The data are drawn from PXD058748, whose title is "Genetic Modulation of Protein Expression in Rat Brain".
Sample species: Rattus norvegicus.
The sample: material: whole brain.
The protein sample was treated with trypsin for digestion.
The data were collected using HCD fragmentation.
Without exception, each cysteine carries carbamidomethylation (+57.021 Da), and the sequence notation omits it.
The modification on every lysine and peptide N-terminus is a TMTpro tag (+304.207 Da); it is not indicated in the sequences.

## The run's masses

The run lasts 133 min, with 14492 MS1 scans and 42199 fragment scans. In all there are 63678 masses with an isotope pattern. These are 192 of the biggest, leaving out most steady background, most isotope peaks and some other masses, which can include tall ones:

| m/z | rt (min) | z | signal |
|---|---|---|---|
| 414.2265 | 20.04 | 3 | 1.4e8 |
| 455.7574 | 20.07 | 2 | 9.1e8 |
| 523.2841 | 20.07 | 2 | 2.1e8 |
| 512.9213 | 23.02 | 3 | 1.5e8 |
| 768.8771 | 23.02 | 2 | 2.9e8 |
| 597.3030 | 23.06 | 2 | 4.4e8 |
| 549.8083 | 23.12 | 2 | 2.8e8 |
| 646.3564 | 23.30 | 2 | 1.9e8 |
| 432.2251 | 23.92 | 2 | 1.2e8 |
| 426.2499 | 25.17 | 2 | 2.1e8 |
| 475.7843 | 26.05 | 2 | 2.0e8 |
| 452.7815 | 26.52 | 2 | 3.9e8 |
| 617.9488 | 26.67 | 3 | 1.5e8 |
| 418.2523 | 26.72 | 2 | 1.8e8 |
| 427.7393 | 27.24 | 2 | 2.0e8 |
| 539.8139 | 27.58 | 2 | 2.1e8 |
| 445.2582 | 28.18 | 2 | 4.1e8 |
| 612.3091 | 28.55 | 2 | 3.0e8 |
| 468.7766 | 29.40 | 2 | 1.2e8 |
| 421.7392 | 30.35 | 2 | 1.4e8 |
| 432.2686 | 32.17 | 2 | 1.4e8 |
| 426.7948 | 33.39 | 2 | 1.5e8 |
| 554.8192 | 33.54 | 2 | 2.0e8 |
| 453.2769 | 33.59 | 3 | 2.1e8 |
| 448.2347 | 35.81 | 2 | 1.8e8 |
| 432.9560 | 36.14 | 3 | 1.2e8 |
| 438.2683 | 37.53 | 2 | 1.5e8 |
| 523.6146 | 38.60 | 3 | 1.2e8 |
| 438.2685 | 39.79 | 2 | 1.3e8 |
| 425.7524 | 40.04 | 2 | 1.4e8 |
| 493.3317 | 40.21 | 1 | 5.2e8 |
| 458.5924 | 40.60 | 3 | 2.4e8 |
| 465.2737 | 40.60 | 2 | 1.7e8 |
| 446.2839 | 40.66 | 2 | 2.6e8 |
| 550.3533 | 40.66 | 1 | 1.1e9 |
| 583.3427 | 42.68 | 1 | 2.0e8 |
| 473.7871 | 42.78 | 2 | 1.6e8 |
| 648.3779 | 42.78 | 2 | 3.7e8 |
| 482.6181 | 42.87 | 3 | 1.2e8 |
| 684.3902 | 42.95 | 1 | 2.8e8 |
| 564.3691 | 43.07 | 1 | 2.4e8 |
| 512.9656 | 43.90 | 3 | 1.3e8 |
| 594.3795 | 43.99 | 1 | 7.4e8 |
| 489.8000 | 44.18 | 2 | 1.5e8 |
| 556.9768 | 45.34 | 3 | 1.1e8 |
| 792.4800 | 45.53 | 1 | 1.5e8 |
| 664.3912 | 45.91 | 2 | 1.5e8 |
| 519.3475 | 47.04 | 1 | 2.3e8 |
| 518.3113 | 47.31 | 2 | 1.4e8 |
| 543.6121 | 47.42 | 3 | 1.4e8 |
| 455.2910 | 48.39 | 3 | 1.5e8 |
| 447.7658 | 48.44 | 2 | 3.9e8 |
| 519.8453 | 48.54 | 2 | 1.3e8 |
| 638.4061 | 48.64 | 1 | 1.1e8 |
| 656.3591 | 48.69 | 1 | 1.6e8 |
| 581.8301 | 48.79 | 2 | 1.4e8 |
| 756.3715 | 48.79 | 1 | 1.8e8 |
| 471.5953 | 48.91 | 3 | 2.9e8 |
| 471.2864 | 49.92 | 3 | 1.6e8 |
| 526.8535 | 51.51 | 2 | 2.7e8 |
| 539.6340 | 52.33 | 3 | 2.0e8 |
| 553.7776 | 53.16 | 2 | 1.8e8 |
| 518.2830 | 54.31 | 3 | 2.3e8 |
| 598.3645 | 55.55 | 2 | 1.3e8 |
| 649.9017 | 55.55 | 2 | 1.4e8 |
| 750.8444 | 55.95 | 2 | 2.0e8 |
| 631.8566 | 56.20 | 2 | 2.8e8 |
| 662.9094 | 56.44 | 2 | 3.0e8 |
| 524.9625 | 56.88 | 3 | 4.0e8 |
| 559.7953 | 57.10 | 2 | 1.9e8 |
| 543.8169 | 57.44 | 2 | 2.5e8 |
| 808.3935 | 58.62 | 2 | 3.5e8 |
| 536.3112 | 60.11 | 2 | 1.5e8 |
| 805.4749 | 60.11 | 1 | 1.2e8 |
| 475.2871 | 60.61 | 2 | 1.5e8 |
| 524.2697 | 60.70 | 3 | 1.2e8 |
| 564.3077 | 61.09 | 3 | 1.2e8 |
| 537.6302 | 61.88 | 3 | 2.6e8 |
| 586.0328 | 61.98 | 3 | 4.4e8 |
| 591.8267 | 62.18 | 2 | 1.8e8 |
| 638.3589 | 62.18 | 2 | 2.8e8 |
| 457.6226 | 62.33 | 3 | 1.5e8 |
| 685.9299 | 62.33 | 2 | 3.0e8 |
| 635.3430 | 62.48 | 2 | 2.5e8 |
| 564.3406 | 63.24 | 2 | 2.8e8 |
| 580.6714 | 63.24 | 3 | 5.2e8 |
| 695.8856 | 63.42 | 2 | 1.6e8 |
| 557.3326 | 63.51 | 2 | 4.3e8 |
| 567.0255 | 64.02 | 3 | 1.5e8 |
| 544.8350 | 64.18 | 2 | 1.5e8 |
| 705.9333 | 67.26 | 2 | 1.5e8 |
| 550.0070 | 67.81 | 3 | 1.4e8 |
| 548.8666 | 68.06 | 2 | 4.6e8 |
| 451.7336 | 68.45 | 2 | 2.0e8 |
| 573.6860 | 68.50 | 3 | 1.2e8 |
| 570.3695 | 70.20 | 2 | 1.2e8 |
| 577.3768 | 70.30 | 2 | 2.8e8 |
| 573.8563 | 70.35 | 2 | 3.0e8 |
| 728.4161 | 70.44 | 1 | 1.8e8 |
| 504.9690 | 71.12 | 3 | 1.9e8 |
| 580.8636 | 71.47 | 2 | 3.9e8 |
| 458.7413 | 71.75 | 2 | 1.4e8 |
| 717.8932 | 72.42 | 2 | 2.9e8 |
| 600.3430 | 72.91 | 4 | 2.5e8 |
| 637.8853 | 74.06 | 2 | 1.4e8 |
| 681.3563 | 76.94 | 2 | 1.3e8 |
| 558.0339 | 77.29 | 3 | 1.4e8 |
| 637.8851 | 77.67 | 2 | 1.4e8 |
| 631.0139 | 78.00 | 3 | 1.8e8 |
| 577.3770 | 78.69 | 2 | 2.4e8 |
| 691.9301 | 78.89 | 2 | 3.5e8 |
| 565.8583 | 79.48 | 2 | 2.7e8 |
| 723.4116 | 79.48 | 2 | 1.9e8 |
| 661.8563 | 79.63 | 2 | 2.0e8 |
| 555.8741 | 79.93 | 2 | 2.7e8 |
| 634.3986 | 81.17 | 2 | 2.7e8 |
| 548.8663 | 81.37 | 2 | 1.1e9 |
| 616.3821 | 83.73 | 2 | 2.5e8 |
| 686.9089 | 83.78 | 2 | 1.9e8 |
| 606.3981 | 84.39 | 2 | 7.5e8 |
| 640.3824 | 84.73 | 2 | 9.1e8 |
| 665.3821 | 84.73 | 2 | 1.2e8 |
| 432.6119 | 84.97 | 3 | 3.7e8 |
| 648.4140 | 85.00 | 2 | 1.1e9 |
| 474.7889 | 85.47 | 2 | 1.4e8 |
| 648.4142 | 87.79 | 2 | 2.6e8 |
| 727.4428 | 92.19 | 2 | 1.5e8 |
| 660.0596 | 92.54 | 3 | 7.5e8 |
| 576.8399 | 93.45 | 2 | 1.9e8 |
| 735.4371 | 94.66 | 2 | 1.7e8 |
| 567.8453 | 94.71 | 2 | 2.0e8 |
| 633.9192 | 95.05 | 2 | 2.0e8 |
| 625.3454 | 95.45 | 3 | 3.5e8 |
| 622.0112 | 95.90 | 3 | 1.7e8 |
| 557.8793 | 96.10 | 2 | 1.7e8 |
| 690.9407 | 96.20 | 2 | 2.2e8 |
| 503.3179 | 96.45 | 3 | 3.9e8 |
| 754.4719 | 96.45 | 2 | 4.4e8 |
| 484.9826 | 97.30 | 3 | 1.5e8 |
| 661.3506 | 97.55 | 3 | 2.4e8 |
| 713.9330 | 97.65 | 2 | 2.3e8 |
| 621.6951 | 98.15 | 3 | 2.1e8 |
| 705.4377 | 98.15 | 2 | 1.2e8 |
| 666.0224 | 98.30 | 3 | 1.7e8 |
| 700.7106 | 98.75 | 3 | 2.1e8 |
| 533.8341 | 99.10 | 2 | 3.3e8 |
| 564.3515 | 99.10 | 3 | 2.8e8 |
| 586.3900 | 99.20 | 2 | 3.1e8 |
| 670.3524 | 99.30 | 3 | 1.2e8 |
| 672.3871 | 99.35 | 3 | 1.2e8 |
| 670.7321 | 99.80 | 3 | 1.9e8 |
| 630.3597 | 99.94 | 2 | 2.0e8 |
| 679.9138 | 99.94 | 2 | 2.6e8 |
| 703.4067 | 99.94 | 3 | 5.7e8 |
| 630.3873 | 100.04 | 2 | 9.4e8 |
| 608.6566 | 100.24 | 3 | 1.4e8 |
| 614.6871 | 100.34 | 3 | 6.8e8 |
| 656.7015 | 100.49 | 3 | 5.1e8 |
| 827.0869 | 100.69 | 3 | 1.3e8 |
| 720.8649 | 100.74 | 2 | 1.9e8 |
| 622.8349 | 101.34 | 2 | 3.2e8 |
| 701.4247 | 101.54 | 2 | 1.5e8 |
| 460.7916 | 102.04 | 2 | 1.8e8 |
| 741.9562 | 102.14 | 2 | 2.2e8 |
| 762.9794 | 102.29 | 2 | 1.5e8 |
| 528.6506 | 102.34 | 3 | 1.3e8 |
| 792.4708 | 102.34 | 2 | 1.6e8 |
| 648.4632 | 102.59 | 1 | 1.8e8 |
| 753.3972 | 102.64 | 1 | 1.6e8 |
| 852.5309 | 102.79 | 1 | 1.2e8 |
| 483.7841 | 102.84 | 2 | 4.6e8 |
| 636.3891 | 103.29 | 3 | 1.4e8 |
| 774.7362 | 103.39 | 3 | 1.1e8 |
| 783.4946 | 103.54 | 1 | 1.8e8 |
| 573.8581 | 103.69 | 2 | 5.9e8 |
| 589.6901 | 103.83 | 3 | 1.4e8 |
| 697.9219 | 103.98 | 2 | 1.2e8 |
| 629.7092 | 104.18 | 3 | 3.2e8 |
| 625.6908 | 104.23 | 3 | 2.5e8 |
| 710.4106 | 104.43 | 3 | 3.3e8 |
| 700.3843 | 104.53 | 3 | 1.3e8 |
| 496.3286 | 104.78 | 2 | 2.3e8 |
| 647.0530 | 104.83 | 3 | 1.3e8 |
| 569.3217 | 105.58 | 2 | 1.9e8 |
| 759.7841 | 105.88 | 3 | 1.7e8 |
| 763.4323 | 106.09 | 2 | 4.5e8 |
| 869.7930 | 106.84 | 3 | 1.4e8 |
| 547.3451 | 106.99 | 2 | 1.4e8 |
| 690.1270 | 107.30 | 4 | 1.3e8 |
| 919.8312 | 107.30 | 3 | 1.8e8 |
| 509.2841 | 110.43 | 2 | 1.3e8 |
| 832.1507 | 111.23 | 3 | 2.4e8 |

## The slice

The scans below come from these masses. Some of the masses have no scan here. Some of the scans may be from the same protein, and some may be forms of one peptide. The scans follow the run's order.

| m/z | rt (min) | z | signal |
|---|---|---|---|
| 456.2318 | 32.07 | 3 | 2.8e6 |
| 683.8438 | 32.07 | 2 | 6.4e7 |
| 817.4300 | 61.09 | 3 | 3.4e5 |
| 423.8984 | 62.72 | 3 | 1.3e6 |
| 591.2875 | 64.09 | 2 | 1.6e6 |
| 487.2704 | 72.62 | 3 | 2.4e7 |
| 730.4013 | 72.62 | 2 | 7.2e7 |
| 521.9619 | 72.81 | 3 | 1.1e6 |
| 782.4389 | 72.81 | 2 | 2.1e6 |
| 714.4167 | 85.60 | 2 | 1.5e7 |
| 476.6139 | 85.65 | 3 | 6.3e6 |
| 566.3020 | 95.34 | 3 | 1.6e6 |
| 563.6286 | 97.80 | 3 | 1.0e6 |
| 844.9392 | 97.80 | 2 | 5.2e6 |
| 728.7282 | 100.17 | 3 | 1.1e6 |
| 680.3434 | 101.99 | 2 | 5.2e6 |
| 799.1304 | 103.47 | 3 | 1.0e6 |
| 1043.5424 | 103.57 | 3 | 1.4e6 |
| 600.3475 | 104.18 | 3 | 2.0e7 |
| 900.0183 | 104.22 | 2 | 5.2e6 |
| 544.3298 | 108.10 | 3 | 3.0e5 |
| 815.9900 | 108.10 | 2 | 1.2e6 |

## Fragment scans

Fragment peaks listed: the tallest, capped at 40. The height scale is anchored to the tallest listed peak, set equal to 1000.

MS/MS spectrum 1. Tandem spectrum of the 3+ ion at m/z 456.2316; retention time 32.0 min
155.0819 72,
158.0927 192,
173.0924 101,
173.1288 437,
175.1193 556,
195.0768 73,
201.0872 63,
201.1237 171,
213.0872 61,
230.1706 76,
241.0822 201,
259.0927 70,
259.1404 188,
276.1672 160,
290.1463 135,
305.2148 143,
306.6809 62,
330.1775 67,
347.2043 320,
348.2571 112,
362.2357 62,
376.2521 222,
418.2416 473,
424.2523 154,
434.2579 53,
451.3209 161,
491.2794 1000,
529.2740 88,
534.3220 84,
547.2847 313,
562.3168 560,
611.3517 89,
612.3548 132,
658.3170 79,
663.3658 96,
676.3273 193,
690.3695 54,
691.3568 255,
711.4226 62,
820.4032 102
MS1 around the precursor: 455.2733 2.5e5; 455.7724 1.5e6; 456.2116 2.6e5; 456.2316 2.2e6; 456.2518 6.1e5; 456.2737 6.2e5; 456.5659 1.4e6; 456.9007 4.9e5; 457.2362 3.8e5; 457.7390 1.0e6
Top hit: ADAEEEAATR
Confidence in the match: 0.99
Lower-ranked matches: n/a
From: Cytoplasmic dynein 1 intermediate chain 2 (Dync1i2, Q62871)
Annotated peaks:
b2+	491.2794
b3+	562.3168
y1+	175.1193
y4+	418.2416
y3+	347.2043
y5+	547.2847
b4+	691.3568
b1+	376.2521
internal EE-H2O	241.0822
y6+	676.3273
y1-NH3+	158.0927
y2-NH3+	259.1404
y2+	276.1672
tag ion	305.2148
a1+	348.2571
b5+	820.4032
internal AT	173.0924
a4+	663.3658
y5-H2O+	529.2740
a3+	534.3220
y6-H2O+	658.3170
internal AT-H2O	155.0819
internal EE	259.0927
y3-NH3+	330.1775
internal AE	201.0872

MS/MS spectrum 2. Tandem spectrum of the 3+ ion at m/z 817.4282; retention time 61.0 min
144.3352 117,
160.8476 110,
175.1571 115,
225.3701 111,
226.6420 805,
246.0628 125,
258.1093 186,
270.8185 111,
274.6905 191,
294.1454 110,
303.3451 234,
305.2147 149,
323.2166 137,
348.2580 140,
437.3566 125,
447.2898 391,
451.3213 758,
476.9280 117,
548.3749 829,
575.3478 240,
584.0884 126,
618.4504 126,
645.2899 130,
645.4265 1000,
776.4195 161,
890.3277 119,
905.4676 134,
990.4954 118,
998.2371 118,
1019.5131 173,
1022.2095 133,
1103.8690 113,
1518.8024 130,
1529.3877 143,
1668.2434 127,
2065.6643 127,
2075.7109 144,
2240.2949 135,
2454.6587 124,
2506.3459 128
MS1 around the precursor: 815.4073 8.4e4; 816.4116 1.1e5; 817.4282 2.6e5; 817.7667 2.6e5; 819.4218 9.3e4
Top hit: AAQSNENLSNSQQEPPK
Confidence in the match: 0.90
Lower-ranked matches: n/a
From: YLP motif-containing protein 1 (Ylpm1, A0A0G2JYQ3)
Annotated peaks:
y3+	645.4265
y2+	548.3749
y1+	451.3213
b2+	447.2898
b3+	575.3478
y2++	274.6905
internal QE	258.1093
b7+	1019.5131
b5+	776.4195
tag ion	305.2147
a1+	348.2580
y3++	323.2166
b6+	905.4676

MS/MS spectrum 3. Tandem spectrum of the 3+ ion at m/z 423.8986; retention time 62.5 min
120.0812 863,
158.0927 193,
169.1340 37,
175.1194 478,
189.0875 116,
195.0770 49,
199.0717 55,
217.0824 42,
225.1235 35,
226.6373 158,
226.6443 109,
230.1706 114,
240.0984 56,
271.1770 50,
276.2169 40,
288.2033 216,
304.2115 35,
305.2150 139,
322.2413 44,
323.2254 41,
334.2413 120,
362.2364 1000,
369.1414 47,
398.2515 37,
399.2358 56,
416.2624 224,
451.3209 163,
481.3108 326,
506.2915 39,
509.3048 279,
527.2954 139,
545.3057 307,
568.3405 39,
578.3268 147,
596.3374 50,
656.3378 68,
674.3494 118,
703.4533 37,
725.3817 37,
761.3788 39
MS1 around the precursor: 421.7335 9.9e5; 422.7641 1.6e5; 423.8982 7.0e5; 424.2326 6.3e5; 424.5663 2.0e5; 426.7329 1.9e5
Top hit: GFSEEQLR
Confidence in the match: 0.99
Lower-ranked matches: n/a
From: Transgelin-3 (Tagln3, P37805)
Annotated peaks:
b1+	362.2364
imm. F	120.0812
y1+	175.1194
a2+	481.3108
y4+	545.3057
b2+	509.3048
y3+	416.2624
y2+	288.2033
y1-NH3+	158.0927
b3-H2O+	578.3268
y4-H2O+	527.2954
tag ion	305.2150
a1+	334.2413
y5+	674.3494
internal SE-CO	189.0875
y5-H2O+	656.3378
y3-NH3+	399.2358
internal SE-H2O	199.0717
b3+	596.3374
y2-NH3+	271.1770
internal SE	217.0824
a3+	568.3405
y6+	761.3788
b4+	725.3817
y3-H2O+	398.2515

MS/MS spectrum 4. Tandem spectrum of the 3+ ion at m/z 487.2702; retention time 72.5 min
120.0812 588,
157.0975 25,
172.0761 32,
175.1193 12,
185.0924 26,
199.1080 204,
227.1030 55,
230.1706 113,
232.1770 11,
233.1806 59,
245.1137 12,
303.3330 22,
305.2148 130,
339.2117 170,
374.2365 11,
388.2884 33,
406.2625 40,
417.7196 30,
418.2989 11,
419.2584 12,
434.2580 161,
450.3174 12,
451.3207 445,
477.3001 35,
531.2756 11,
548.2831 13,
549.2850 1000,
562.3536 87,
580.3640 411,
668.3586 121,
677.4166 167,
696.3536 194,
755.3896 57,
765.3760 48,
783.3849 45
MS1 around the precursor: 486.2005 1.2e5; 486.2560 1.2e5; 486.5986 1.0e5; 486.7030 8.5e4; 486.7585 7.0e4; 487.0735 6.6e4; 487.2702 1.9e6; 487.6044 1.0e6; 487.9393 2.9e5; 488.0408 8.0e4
Top hit: EDFSPEK
Confidence in the match: 0.98
Lower-ranked matches: n/a
From: Microtubule-associated protein 1B (Map1b, P15205)
Annotated peaks:
b2+	549.2850
imm. F	120.0812
y1+	451.3207
y2+	580.3640
internal PE-CO	199.1080
b3+	696.3536
y3++	339.2117
y3+	677.4166
b1+	434.2580
tag ion	305.2148
a3+	668.3586
y2-H2O+	562.3536
a4+	755.3896
internal PE	227.1030
b4-H2O+	765.3760
b4+	783.3849
a1+	406.2625
internal SP	185.0924
internal SP-CO	157.0975
b2-H2O+	531.2756

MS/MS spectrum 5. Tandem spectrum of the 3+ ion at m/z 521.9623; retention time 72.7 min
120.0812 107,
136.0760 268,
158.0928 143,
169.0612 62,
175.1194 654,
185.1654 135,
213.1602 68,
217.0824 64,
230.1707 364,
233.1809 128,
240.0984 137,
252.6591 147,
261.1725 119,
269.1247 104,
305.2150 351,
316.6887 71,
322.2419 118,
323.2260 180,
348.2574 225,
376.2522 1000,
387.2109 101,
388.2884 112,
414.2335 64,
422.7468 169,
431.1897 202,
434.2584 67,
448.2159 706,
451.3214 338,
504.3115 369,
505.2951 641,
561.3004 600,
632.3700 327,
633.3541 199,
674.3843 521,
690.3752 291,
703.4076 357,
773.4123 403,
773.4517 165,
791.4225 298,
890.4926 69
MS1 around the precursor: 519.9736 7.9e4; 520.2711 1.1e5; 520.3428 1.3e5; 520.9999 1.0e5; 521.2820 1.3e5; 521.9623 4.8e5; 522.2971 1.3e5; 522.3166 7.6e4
Top hit: AEQGTVLIGSER
Confidence in the match: 0.99
Lower-ranked matches: n/a
From: Elongator complex protein 1 (Elp1, Q8VHU4)
Annotated peaks:
b1+	376.2522
y4+	448.2159
y1+	175.1194
b2+	505.2951
y5+	561.3004
y6+	674.3843
b5-H2O+	773.4123
tag ion	305.2150
b5+	791.4225
b4+	690.3752
a1+	348.2574
y4-NH3+	431.1897
b3+	633.3541
y7+	773.4517
y1-NH3+	158.0928
internal VL-CO	185.1654
b6+	890.4926
internal VL	213.1602
internal SE	217.0824

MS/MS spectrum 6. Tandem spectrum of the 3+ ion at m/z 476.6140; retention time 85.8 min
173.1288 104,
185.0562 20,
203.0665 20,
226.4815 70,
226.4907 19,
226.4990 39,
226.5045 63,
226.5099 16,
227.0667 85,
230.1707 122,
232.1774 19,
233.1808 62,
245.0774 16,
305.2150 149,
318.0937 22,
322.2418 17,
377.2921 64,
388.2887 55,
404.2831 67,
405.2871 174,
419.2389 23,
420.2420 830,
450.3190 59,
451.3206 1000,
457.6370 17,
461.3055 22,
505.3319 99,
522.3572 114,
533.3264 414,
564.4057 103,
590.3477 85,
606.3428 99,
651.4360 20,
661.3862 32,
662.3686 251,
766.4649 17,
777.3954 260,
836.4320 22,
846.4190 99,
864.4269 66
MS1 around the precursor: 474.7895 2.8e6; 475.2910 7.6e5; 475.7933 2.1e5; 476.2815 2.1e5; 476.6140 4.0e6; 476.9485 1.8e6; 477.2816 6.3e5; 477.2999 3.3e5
Top hit: DIEDSIK
Confidence in the match: 0.98
Lower-ranked matches: n/a
From: Annexin A3 (Anxa3, P14669)
Annotated peaks:
y1+	451.3206
b1+	420.2420
b2+	533.3264
b4+	777.3954
b3+	662.3686
tag ion	305.2150
y2+	564.4057
a2+	505.3319
b5-H2O+	846.4190
internal ED-H2O	227.0667
b5+	864.4269
a5+	836.4320
y3+	651.4360
internal DS-H2O	185.0562
internal DS	203.0665
y4+	766.4649
internal ED	245.0774

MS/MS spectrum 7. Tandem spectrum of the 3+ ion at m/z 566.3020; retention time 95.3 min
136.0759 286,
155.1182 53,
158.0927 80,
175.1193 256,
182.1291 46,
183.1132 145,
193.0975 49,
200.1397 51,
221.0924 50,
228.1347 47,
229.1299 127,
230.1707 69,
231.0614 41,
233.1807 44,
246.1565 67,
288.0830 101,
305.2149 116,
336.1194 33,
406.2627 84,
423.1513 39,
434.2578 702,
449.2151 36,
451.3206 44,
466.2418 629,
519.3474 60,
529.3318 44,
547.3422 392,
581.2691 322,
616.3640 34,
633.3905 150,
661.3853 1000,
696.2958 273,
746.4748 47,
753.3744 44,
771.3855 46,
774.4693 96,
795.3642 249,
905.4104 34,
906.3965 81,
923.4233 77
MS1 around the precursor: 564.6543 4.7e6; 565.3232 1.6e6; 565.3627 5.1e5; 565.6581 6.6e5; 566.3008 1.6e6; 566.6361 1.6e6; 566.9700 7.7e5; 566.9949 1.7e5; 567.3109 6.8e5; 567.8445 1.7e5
Top hit: ELNIQVDDGYAR
Confidence in the match: 0.99
Lower-ranked matches: n/a
From: 1-phosphatidylinositol 4,5-bisphosphate phosphodiesterase delta-1 (Plcd1, P10688)
Annotated peaks:
b3+	661.3853
b1+	434.2578
y4+	466.2418
b2+	547.3422
y5+	581.2691
imm. Y	136.0759
y6+	696.2958
y1+	175.1193
y7+	795.3642
a3+	633.3905
y2-NH3+	229.1299
tag ion	305.2149
internal DDG	288.0830
b4+	774.4693
a1+	406.2627
y8-NH3+	906.3965
y1-NH3+	158.0927
y8+	923.4233
y2+	246.1565
a2+	519.3474
internal LN-CO	200.1397
internal GY	221.0924
internal GY-CO	193.0975
a4+	746.4748
internal LN	228.1347
b2-H2O+	529.3318
internal DD	231.0614
y4-NH3+	449.2151
y8-H2O+	905.4104
internal DGY	336.1194

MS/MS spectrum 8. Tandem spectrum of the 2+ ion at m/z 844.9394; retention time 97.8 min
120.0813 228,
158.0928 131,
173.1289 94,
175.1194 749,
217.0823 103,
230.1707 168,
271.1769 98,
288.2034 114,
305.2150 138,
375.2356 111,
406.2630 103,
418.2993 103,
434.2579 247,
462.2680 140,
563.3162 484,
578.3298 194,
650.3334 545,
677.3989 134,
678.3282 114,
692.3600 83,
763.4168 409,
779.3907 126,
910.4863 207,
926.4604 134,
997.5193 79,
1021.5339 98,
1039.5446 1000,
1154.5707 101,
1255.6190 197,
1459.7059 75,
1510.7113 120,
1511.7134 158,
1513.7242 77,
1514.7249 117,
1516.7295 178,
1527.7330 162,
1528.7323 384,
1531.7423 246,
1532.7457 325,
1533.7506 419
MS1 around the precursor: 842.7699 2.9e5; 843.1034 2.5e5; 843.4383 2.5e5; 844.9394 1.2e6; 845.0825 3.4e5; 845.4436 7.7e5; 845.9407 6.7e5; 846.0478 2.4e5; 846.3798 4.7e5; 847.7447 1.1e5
Top hit: ETDLFSETSSIR
Confidence in the match: 0.99
Lower-ranked matches: n/a
From: Elongator complex protein 1 (Elp1, Q8VHU4)
Annotated peaks:
y9+	1039.5446
y1+	175.1194
b3+	650.3334
y5+	563.3162
b4+	763.4168
b1+	434.2579
imm. F	120.0813
b5+	910.4863
y11+	1255.6190
y4+	462.2680
tag ion	305.2150
y8+	926.4604
y1-NH3+	158.0928
y7+	779.3907
y2+	288.2034
y3+	375.2356
a1+	406.2630
internal TD	217.0823
y10+	1154.5707
y9-H2O+	1021.5339
y2-NH3+	271.1769
y6+	692.3600
b6+	997.5193

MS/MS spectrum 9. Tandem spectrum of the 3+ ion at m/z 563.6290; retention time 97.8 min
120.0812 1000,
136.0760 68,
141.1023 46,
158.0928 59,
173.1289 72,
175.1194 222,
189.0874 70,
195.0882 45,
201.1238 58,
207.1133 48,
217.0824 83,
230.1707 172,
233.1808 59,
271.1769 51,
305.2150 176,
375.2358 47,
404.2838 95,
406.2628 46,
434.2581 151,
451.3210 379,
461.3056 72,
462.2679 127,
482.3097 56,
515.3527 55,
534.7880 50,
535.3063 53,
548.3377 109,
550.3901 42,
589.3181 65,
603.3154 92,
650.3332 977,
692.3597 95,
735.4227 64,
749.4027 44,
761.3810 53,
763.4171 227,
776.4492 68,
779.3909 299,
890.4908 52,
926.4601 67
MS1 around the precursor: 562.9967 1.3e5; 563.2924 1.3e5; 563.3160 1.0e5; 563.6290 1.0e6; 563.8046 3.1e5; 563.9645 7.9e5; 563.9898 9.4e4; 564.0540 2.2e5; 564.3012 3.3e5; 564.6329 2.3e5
The same neutral mass as scan 8, in a different charge state and at about the same time. Shared peaks include that scan's b3+, b4+, y1+, y3+, y4+, y6+, y7+ and y8+.
Top hit: ETDLFSETSSIR
Confidence in the match: 0.99
Lower-ranked matches: n/a
From: Elongator complex protein 1 (Elp1, Q8VHU4)
Annotated peaks:
imm. F	120.0812
b3+	650.3332
y7+	779.3909
b4+	763.4171
y1+	175.1194
tag ion	305.2150
b1+	434.2581
y4+	462.2679
y6+	692.3597
internal TD	217.0824
internal SI-CO	173.1289
internal TS	189.0874
y8+	926.4601
a4+	735.4227
y1-NH3+	158.0928
internal SI	201.1238
b2+	535.3063
y7-H2O+	761.3810
y2-NH3+	271.1769
y3+	375.2358
a1+	406.2628

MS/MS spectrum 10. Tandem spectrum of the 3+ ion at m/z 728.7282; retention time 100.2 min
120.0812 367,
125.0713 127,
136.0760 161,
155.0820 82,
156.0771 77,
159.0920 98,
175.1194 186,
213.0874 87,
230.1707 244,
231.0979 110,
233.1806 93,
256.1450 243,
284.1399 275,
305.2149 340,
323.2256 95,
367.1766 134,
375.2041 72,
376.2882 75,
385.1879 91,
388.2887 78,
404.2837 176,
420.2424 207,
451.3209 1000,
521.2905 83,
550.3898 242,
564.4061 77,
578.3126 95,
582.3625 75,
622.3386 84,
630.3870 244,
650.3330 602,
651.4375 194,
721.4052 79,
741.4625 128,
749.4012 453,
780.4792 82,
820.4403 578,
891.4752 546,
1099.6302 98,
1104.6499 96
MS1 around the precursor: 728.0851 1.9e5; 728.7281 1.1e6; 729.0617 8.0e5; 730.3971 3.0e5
Top hit: DTEVAAPWTEETVK
Confidence in the match: 0.99
Lower-ranked matches: n/a
From: Symplekin scaffold protein (Sympk, A0A0G2K1E5)
Annotated peaks:
y1+	451.3209
b3+	650.3330
b5+	820.4403
b6+	891.4752
b4+	749.4012
tag ion	305.2149
internal PW	284.1399
internal PW-CO	256.1450
y2+	550.3898
b1+	420.2424
y3+	651.4375
internal PWT-H2O	367.1766
internal TE	231.0979
imm. W	159.0920
internal PWT	385.1879
internal TE-H2O	213.0874
a3+	622.3386
b2+	521.2905
y4+	780.4792
a4+	721.4052

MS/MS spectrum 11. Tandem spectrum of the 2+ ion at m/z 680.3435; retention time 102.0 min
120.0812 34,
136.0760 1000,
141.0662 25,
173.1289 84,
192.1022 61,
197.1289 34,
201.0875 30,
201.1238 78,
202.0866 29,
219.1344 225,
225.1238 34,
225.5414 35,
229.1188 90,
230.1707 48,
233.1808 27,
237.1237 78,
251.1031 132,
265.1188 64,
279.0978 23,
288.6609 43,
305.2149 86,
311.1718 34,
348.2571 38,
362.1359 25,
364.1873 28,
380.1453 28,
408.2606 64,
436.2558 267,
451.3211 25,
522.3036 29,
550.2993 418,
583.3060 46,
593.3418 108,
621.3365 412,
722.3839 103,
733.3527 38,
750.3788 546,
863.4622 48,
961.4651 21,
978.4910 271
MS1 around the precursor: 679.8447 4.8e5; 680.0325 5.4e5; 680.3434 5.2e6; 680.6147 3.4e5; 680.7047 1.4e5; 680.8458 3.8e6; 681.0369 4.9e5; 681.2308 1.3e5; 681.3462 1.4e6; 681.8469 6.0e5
Top hit: MNAELDYTV
Confidence in the match: 0.95
Lower-ranked matches: n/a
From: Glycolipid transfer protein (GLTP, B0BNM9)
Annotated peaks:
imm. Y	136.0760
b4+	750.3788
b2+	550.2993
b3+	621.3365
b6+	978.4910
b1+	436.2558
y2+	219.1344
internal DY-CO	251.1031
a3+	593.3418
a4+	722.3839
internal LD	229.1188
tag ion	305.2149
y2-H2O+	201.1238
internal YT-CO	237.1237
internal YT	265.1188
a1+	408.2606
b5+	863.4622
b4-NH3+	733.3527
internal AE	201.0875
a2+	522.3036
y3-H2O+	364.1873
internal DYT	380.1453
internal DYT-H2O	362.1359
internal DY	279.0978
b6-NH3+	961.4651

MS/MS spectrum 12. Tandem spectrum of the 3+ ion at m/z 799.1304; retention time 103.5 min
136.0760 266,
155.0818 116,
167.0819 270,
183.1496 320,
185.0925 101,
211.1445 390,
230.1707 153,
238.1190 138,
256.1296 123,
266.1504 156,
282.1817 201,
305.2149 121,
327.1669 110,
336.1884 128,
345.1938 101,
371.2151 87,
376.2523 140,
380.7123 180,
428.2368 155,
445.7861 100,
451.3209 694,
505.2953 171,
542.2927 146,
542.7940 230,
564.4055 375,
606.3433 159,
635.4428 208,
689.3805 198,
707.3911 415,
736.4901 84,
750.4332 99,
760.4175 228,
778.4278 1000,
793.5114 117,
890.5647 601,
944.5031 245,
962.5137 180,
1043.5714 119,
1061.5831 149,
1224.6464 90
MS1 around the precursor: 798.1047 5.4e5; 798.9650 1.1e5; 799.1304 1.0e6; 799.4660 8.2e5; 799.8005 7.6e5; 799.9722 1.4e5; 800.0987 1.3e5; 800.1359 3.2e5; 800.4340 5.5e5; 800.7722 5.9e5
Top hit: AETTAPSVYPLAPGTALK
Confidence in the match: 0.99
Lower-ranked matches: n/a
From: Ig gamma-2A chain C region (Igg-2a, P20760) (or a close relative)
Annotated peaks:
b5+	778.4278
y1+	451.3209
y6+	890.5647
b4+	707.3911
internal PL	211.1445
y2+	564.4055
internal PL-CO	183.1496
internal PS-H2O	167.0819
imm. Y	136.0760
b7-H2O+	944.5031
b5-H2O+	760.4175
y3+	635.4428
internal PLA	282.1817
b4-H2O+	689.3805
b7+	962.5137
b2+	505.2953
b3+	606.3433
b8+	1061.5831
b1+	376.2523
internal APS-H2O	238.1190
internal APS	256.1296
tag ion	305.2149
b8-H2O+	1043.5714
y5+	793.5114
internal PG	155.0818
internal APGT	327.1669
internal PS	185.0925
y6++	445.7861
a5+	750.4332
b9+	1224.6464
y4+	736.4901

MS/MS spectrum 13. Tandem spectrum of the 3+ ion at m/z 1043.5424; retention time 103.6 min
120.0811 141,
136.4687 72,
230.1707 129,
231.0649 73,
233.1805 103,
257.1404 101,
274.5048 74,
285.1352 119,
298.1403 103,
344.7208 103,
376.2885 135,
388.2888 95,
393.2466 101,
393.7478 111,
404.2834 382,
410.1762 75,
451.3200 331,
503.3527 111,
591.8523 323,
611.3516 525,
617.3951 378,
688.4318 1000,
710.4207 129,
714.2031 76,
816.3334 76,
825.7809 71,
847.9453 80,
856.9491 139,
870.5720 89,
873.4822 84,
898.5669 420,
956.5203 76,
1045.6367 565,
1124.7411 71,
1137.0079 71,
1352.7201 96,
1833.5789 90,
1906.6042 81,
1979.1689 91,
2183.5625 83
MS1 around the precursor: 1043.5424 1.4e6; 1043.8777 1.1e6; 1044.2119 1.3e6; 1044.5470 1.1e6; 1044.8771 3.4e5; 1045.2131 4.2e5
Top hit: VVNAPIFHVNSDDPEAVM[Oxidation]YVCK
Confidence in the match: 0.99
Lower-ranked matches: n/a
From: 2-oxoglutarate dehydrogenase complex component E1 (Ogdh, Q5XI78)
Annotated peaks:
b4+	688.4318
b7+	1045.6367
y2+	611.3516
b6+	898.5669
b1+	404.2834
b3+	617.3951
y1+	451.3200
b8++	591.8523
imm. F	120.0811
b13++	856.9491
a1+	376.2885
y3+	710.4207
internal FH	285.1352
b2+	503.3527
internal PEA	298.1403
internal FH-CO	257.1404
y9-CH4SO+	1352.7201
a6+	870.5720
y4+	873.4822
b13-H2O++	847.9453
y5-CH4SO+	956.5203
internal VM[Oxidation]Y	410.1762

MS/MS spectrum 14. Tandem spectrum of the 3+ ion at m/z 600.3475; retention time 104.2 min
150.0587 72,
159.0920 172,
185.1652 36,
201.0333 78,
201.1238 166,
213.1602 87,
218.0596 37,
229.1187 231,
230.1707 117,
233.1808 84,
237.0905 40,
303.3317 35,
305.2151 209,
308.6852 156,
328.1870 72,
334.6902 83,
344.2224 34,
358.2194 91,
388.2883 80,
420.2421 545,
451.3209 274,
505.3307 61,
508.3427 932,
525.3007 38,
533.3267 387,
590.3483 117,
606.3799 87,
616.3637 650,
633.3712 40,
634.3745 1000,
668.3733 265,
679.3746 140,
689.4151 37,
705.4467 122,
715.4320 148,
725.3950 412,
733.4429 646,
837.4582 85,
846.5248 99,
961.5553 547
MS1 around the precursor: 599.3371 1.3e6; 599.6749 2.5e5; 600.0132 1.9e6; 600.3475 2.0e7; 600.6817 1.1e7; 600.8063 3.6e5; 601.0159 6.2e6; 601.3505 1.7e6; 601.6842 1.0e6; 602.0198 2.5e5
Top hit: DITVLDLGCGK
Confidence in the match: 0.99
Lower-ranked matches: n/a
From: mRNA cap guanine-N(7) methyltransferase (Rnmt, Q5U2U7)
Annotated peaks:
b3+	634.3745
y2+	508.3427
b3-H2O+	616.3637
b4+	733.4429
b6+	961.5553
b1+	420.2421
y4+	725.3950
b2+	533.3267
y1+	451.3209
y3+	668.3733
internal LD	229.1187
tag ion	305.2151
internal TV	201.1238
b4-H2O+	715.4320
a4+	705.4467
b5+	846.5248
internal VL	213.1602
a3+	606.3799
y3++	334.6902
internal VLD	328.1870
a2+	505.3307
internal GC	218.0596
internal VL-CO	185.1652

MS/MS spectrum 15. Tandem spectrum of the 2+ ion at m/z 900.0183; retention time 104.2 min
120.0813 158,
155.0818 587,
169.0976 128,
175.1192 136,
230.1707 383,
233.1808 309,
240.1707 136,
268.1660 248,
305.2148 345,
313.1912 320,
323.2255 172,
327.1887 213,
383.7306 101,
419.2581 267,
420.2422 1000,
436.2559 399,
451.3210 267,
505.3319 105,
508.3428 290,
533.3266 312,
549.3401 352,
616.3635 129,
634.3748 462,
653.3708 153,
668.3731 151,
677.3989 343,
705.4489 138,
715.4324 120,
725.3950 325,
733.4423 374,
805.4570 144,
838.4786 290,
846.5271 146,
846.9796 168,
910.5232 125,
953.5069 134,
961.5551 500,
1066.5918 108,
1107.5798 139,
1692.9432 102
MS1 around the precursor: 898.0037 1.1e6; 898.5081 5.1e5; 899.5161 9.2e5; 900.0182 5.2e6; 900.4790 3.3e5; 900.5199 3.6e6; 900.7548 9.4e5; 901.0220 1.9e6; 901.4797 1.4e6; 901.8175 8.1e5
Same neutral mass as scan 14, at another charge and at about the same time. Recurring here: scan 14's b3+, b4+, b5+, b6+, y1+, y2+, y3+ and y4+.
Top hit: DITVLDLGCGK
Confidence in the match: 0.99
Lower-ranked matches: n/a
From: mRNA cap guanine-N(7) methyltransferase (Rnmt, Q5U2U7)
Annotated peaks:
b1+	420.2422
b6+	961.5551
b3+	634.3748
b4+	733.4423
tag ion	305.2148
y4+	725.3950
b2+	533.3266
y5+	838.4786
y2+	508.3428
y1+	451.3210
y3+	668.3731
b5+	846.5271
a4+	705.4489
y6+	953.5069
b3-H2O+	616.3635
b4-H2O+	715.4324
y7+	1066.5918
a2+	505.3319

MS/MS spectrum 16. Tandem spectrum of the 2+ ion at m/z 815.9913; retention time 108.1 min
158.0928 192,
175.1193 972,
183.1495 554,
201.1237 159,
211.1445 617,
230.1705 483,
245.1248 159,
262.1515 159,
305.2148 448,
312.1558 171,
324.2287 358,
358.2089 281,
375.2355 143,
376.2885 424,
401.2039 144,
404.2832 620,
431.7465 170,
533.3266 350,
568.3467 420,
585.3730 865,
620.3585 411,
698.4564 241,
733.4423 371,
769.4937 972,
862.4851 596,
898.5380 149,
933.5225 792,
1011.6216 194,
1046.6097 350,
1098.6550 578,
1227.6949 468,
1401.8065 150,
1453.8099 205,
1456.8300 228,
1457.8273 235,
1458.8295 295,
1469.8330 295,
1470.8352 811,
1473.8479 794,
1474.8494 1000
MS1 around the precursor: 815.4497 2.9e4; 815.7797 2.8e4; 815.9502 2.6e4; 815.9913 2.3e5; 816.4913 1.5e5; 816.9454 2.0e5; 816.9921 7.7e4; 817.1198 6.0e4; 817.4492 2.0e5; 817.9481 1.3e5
Top hit: VESLEALPILSR
Confidence in the match: 0.99
Lower-ranked matches: n/a
From: Calmodulin-regulated spectrin-associated protein 1 (Camsap1, D3Z8E6)
Annotated peaks:
y1+	175.1193
y7+	769.4937
y5+	585.3730
b6+	933.5225
b1+	404.2832
internal LP	211.1445
b5+	862.4851
y10+	1098.6550
internal LP-CO	183.1495
y11+	1227.6949
tag ion	305.2148
a1+	376.2885
y5-NH3+	568.3467
b3+	620.3585
b4+	733.4423
internal LPI	324.2287
b7+	1046.6097
b2+	533.3266
y3-NH3+	358.2089
y6+	698.4564
y9+	1011.6216
y1-NH3+	158.0928
y2-NH3+	245.1248
internal SL	201.1237
y2+	262.1515
y8+	898.5380
internal SLEA	401.2039
y3+	375.2355

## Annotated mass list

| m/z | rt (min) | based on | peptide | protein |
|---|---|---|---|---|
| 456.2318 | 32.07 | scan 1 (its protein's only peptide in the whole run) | ADAEEEAATR | Dync1i2 (rests on one peptide) |
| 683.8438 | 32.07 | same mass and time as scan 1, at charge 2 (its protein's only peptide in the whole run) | ADAEEEAATR | Dync1i2 (rests on one peptide) |
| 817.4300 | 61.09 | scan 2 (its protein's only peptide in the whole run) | AAQSNENLSNSQQEPPK | Ylpm1 (rests on one peptide) |
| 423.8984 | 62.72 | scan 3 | GFSEEQLR | Tagln3 |
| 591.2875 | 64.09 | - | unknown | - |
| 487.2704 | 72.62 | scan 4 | EDFSPEK | Map1b |
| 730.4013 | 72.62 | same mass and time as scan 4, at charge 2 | EDFSPEK | Map1b |
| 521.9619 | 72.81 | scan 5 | AEQGTVLIGSER | Elp1 |
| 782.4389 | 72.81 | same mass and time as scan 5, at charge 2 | AEQGTVLIGSER | Elp1 |
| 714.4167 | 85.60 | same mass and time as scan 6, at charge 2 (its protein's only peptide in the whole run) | DIEDSIK | Anxa3 (rests on one peptide) |
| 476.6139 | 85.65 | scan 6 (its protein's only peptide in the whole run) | DIEDSIK | Anxa3 (rests on one peptide) |
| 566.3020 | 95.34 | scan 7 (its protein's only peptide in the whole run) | ELNIQVDDGYAR | Plcd1 (rests on one peptide) |
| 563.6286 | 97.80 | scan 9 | ETDLFSETSSIR | Elp1 |
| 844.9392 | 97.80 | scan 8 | ETDLFSETSSIR | Elp1 |
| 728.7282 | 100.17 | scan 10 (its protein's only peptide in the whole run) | DTEVAAPWTEETVK | Sympk (rests on one peptide) |
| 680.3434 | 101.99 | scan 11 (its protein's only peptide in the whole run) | MNAELDYTV | GLTP (rests on one peptide) |
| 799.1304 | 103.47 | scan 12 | AETTAPSVYPLAPGTALK | Igg-2a (or a close relative) |
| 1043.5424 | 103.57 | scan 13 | VVNAPIFHVNSDDPEAVM[Oxidation]YVCK | Ogdh |
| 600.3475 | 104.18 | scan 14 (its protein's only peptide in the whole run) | DITVLDLGCGK | Rnmt (rests on one peptide) |
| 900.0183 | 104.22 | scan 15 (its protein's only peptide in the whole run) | DITVLDLGCGK | Rnmt (rests on one peptide) |
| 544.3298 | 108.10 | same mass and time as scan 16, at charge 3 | VESLEALPILSR | Camsap1 |
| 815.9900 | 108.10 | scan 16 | VESLEALPILSR | Camsap1 |

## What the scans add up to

- Scans 5, 8 and 9: 2 peptides of Elongator complex protein 1 (Elp1, Q8VHU4). These scans cover residues 28-39 and 1161-1172 of its 1331 residues.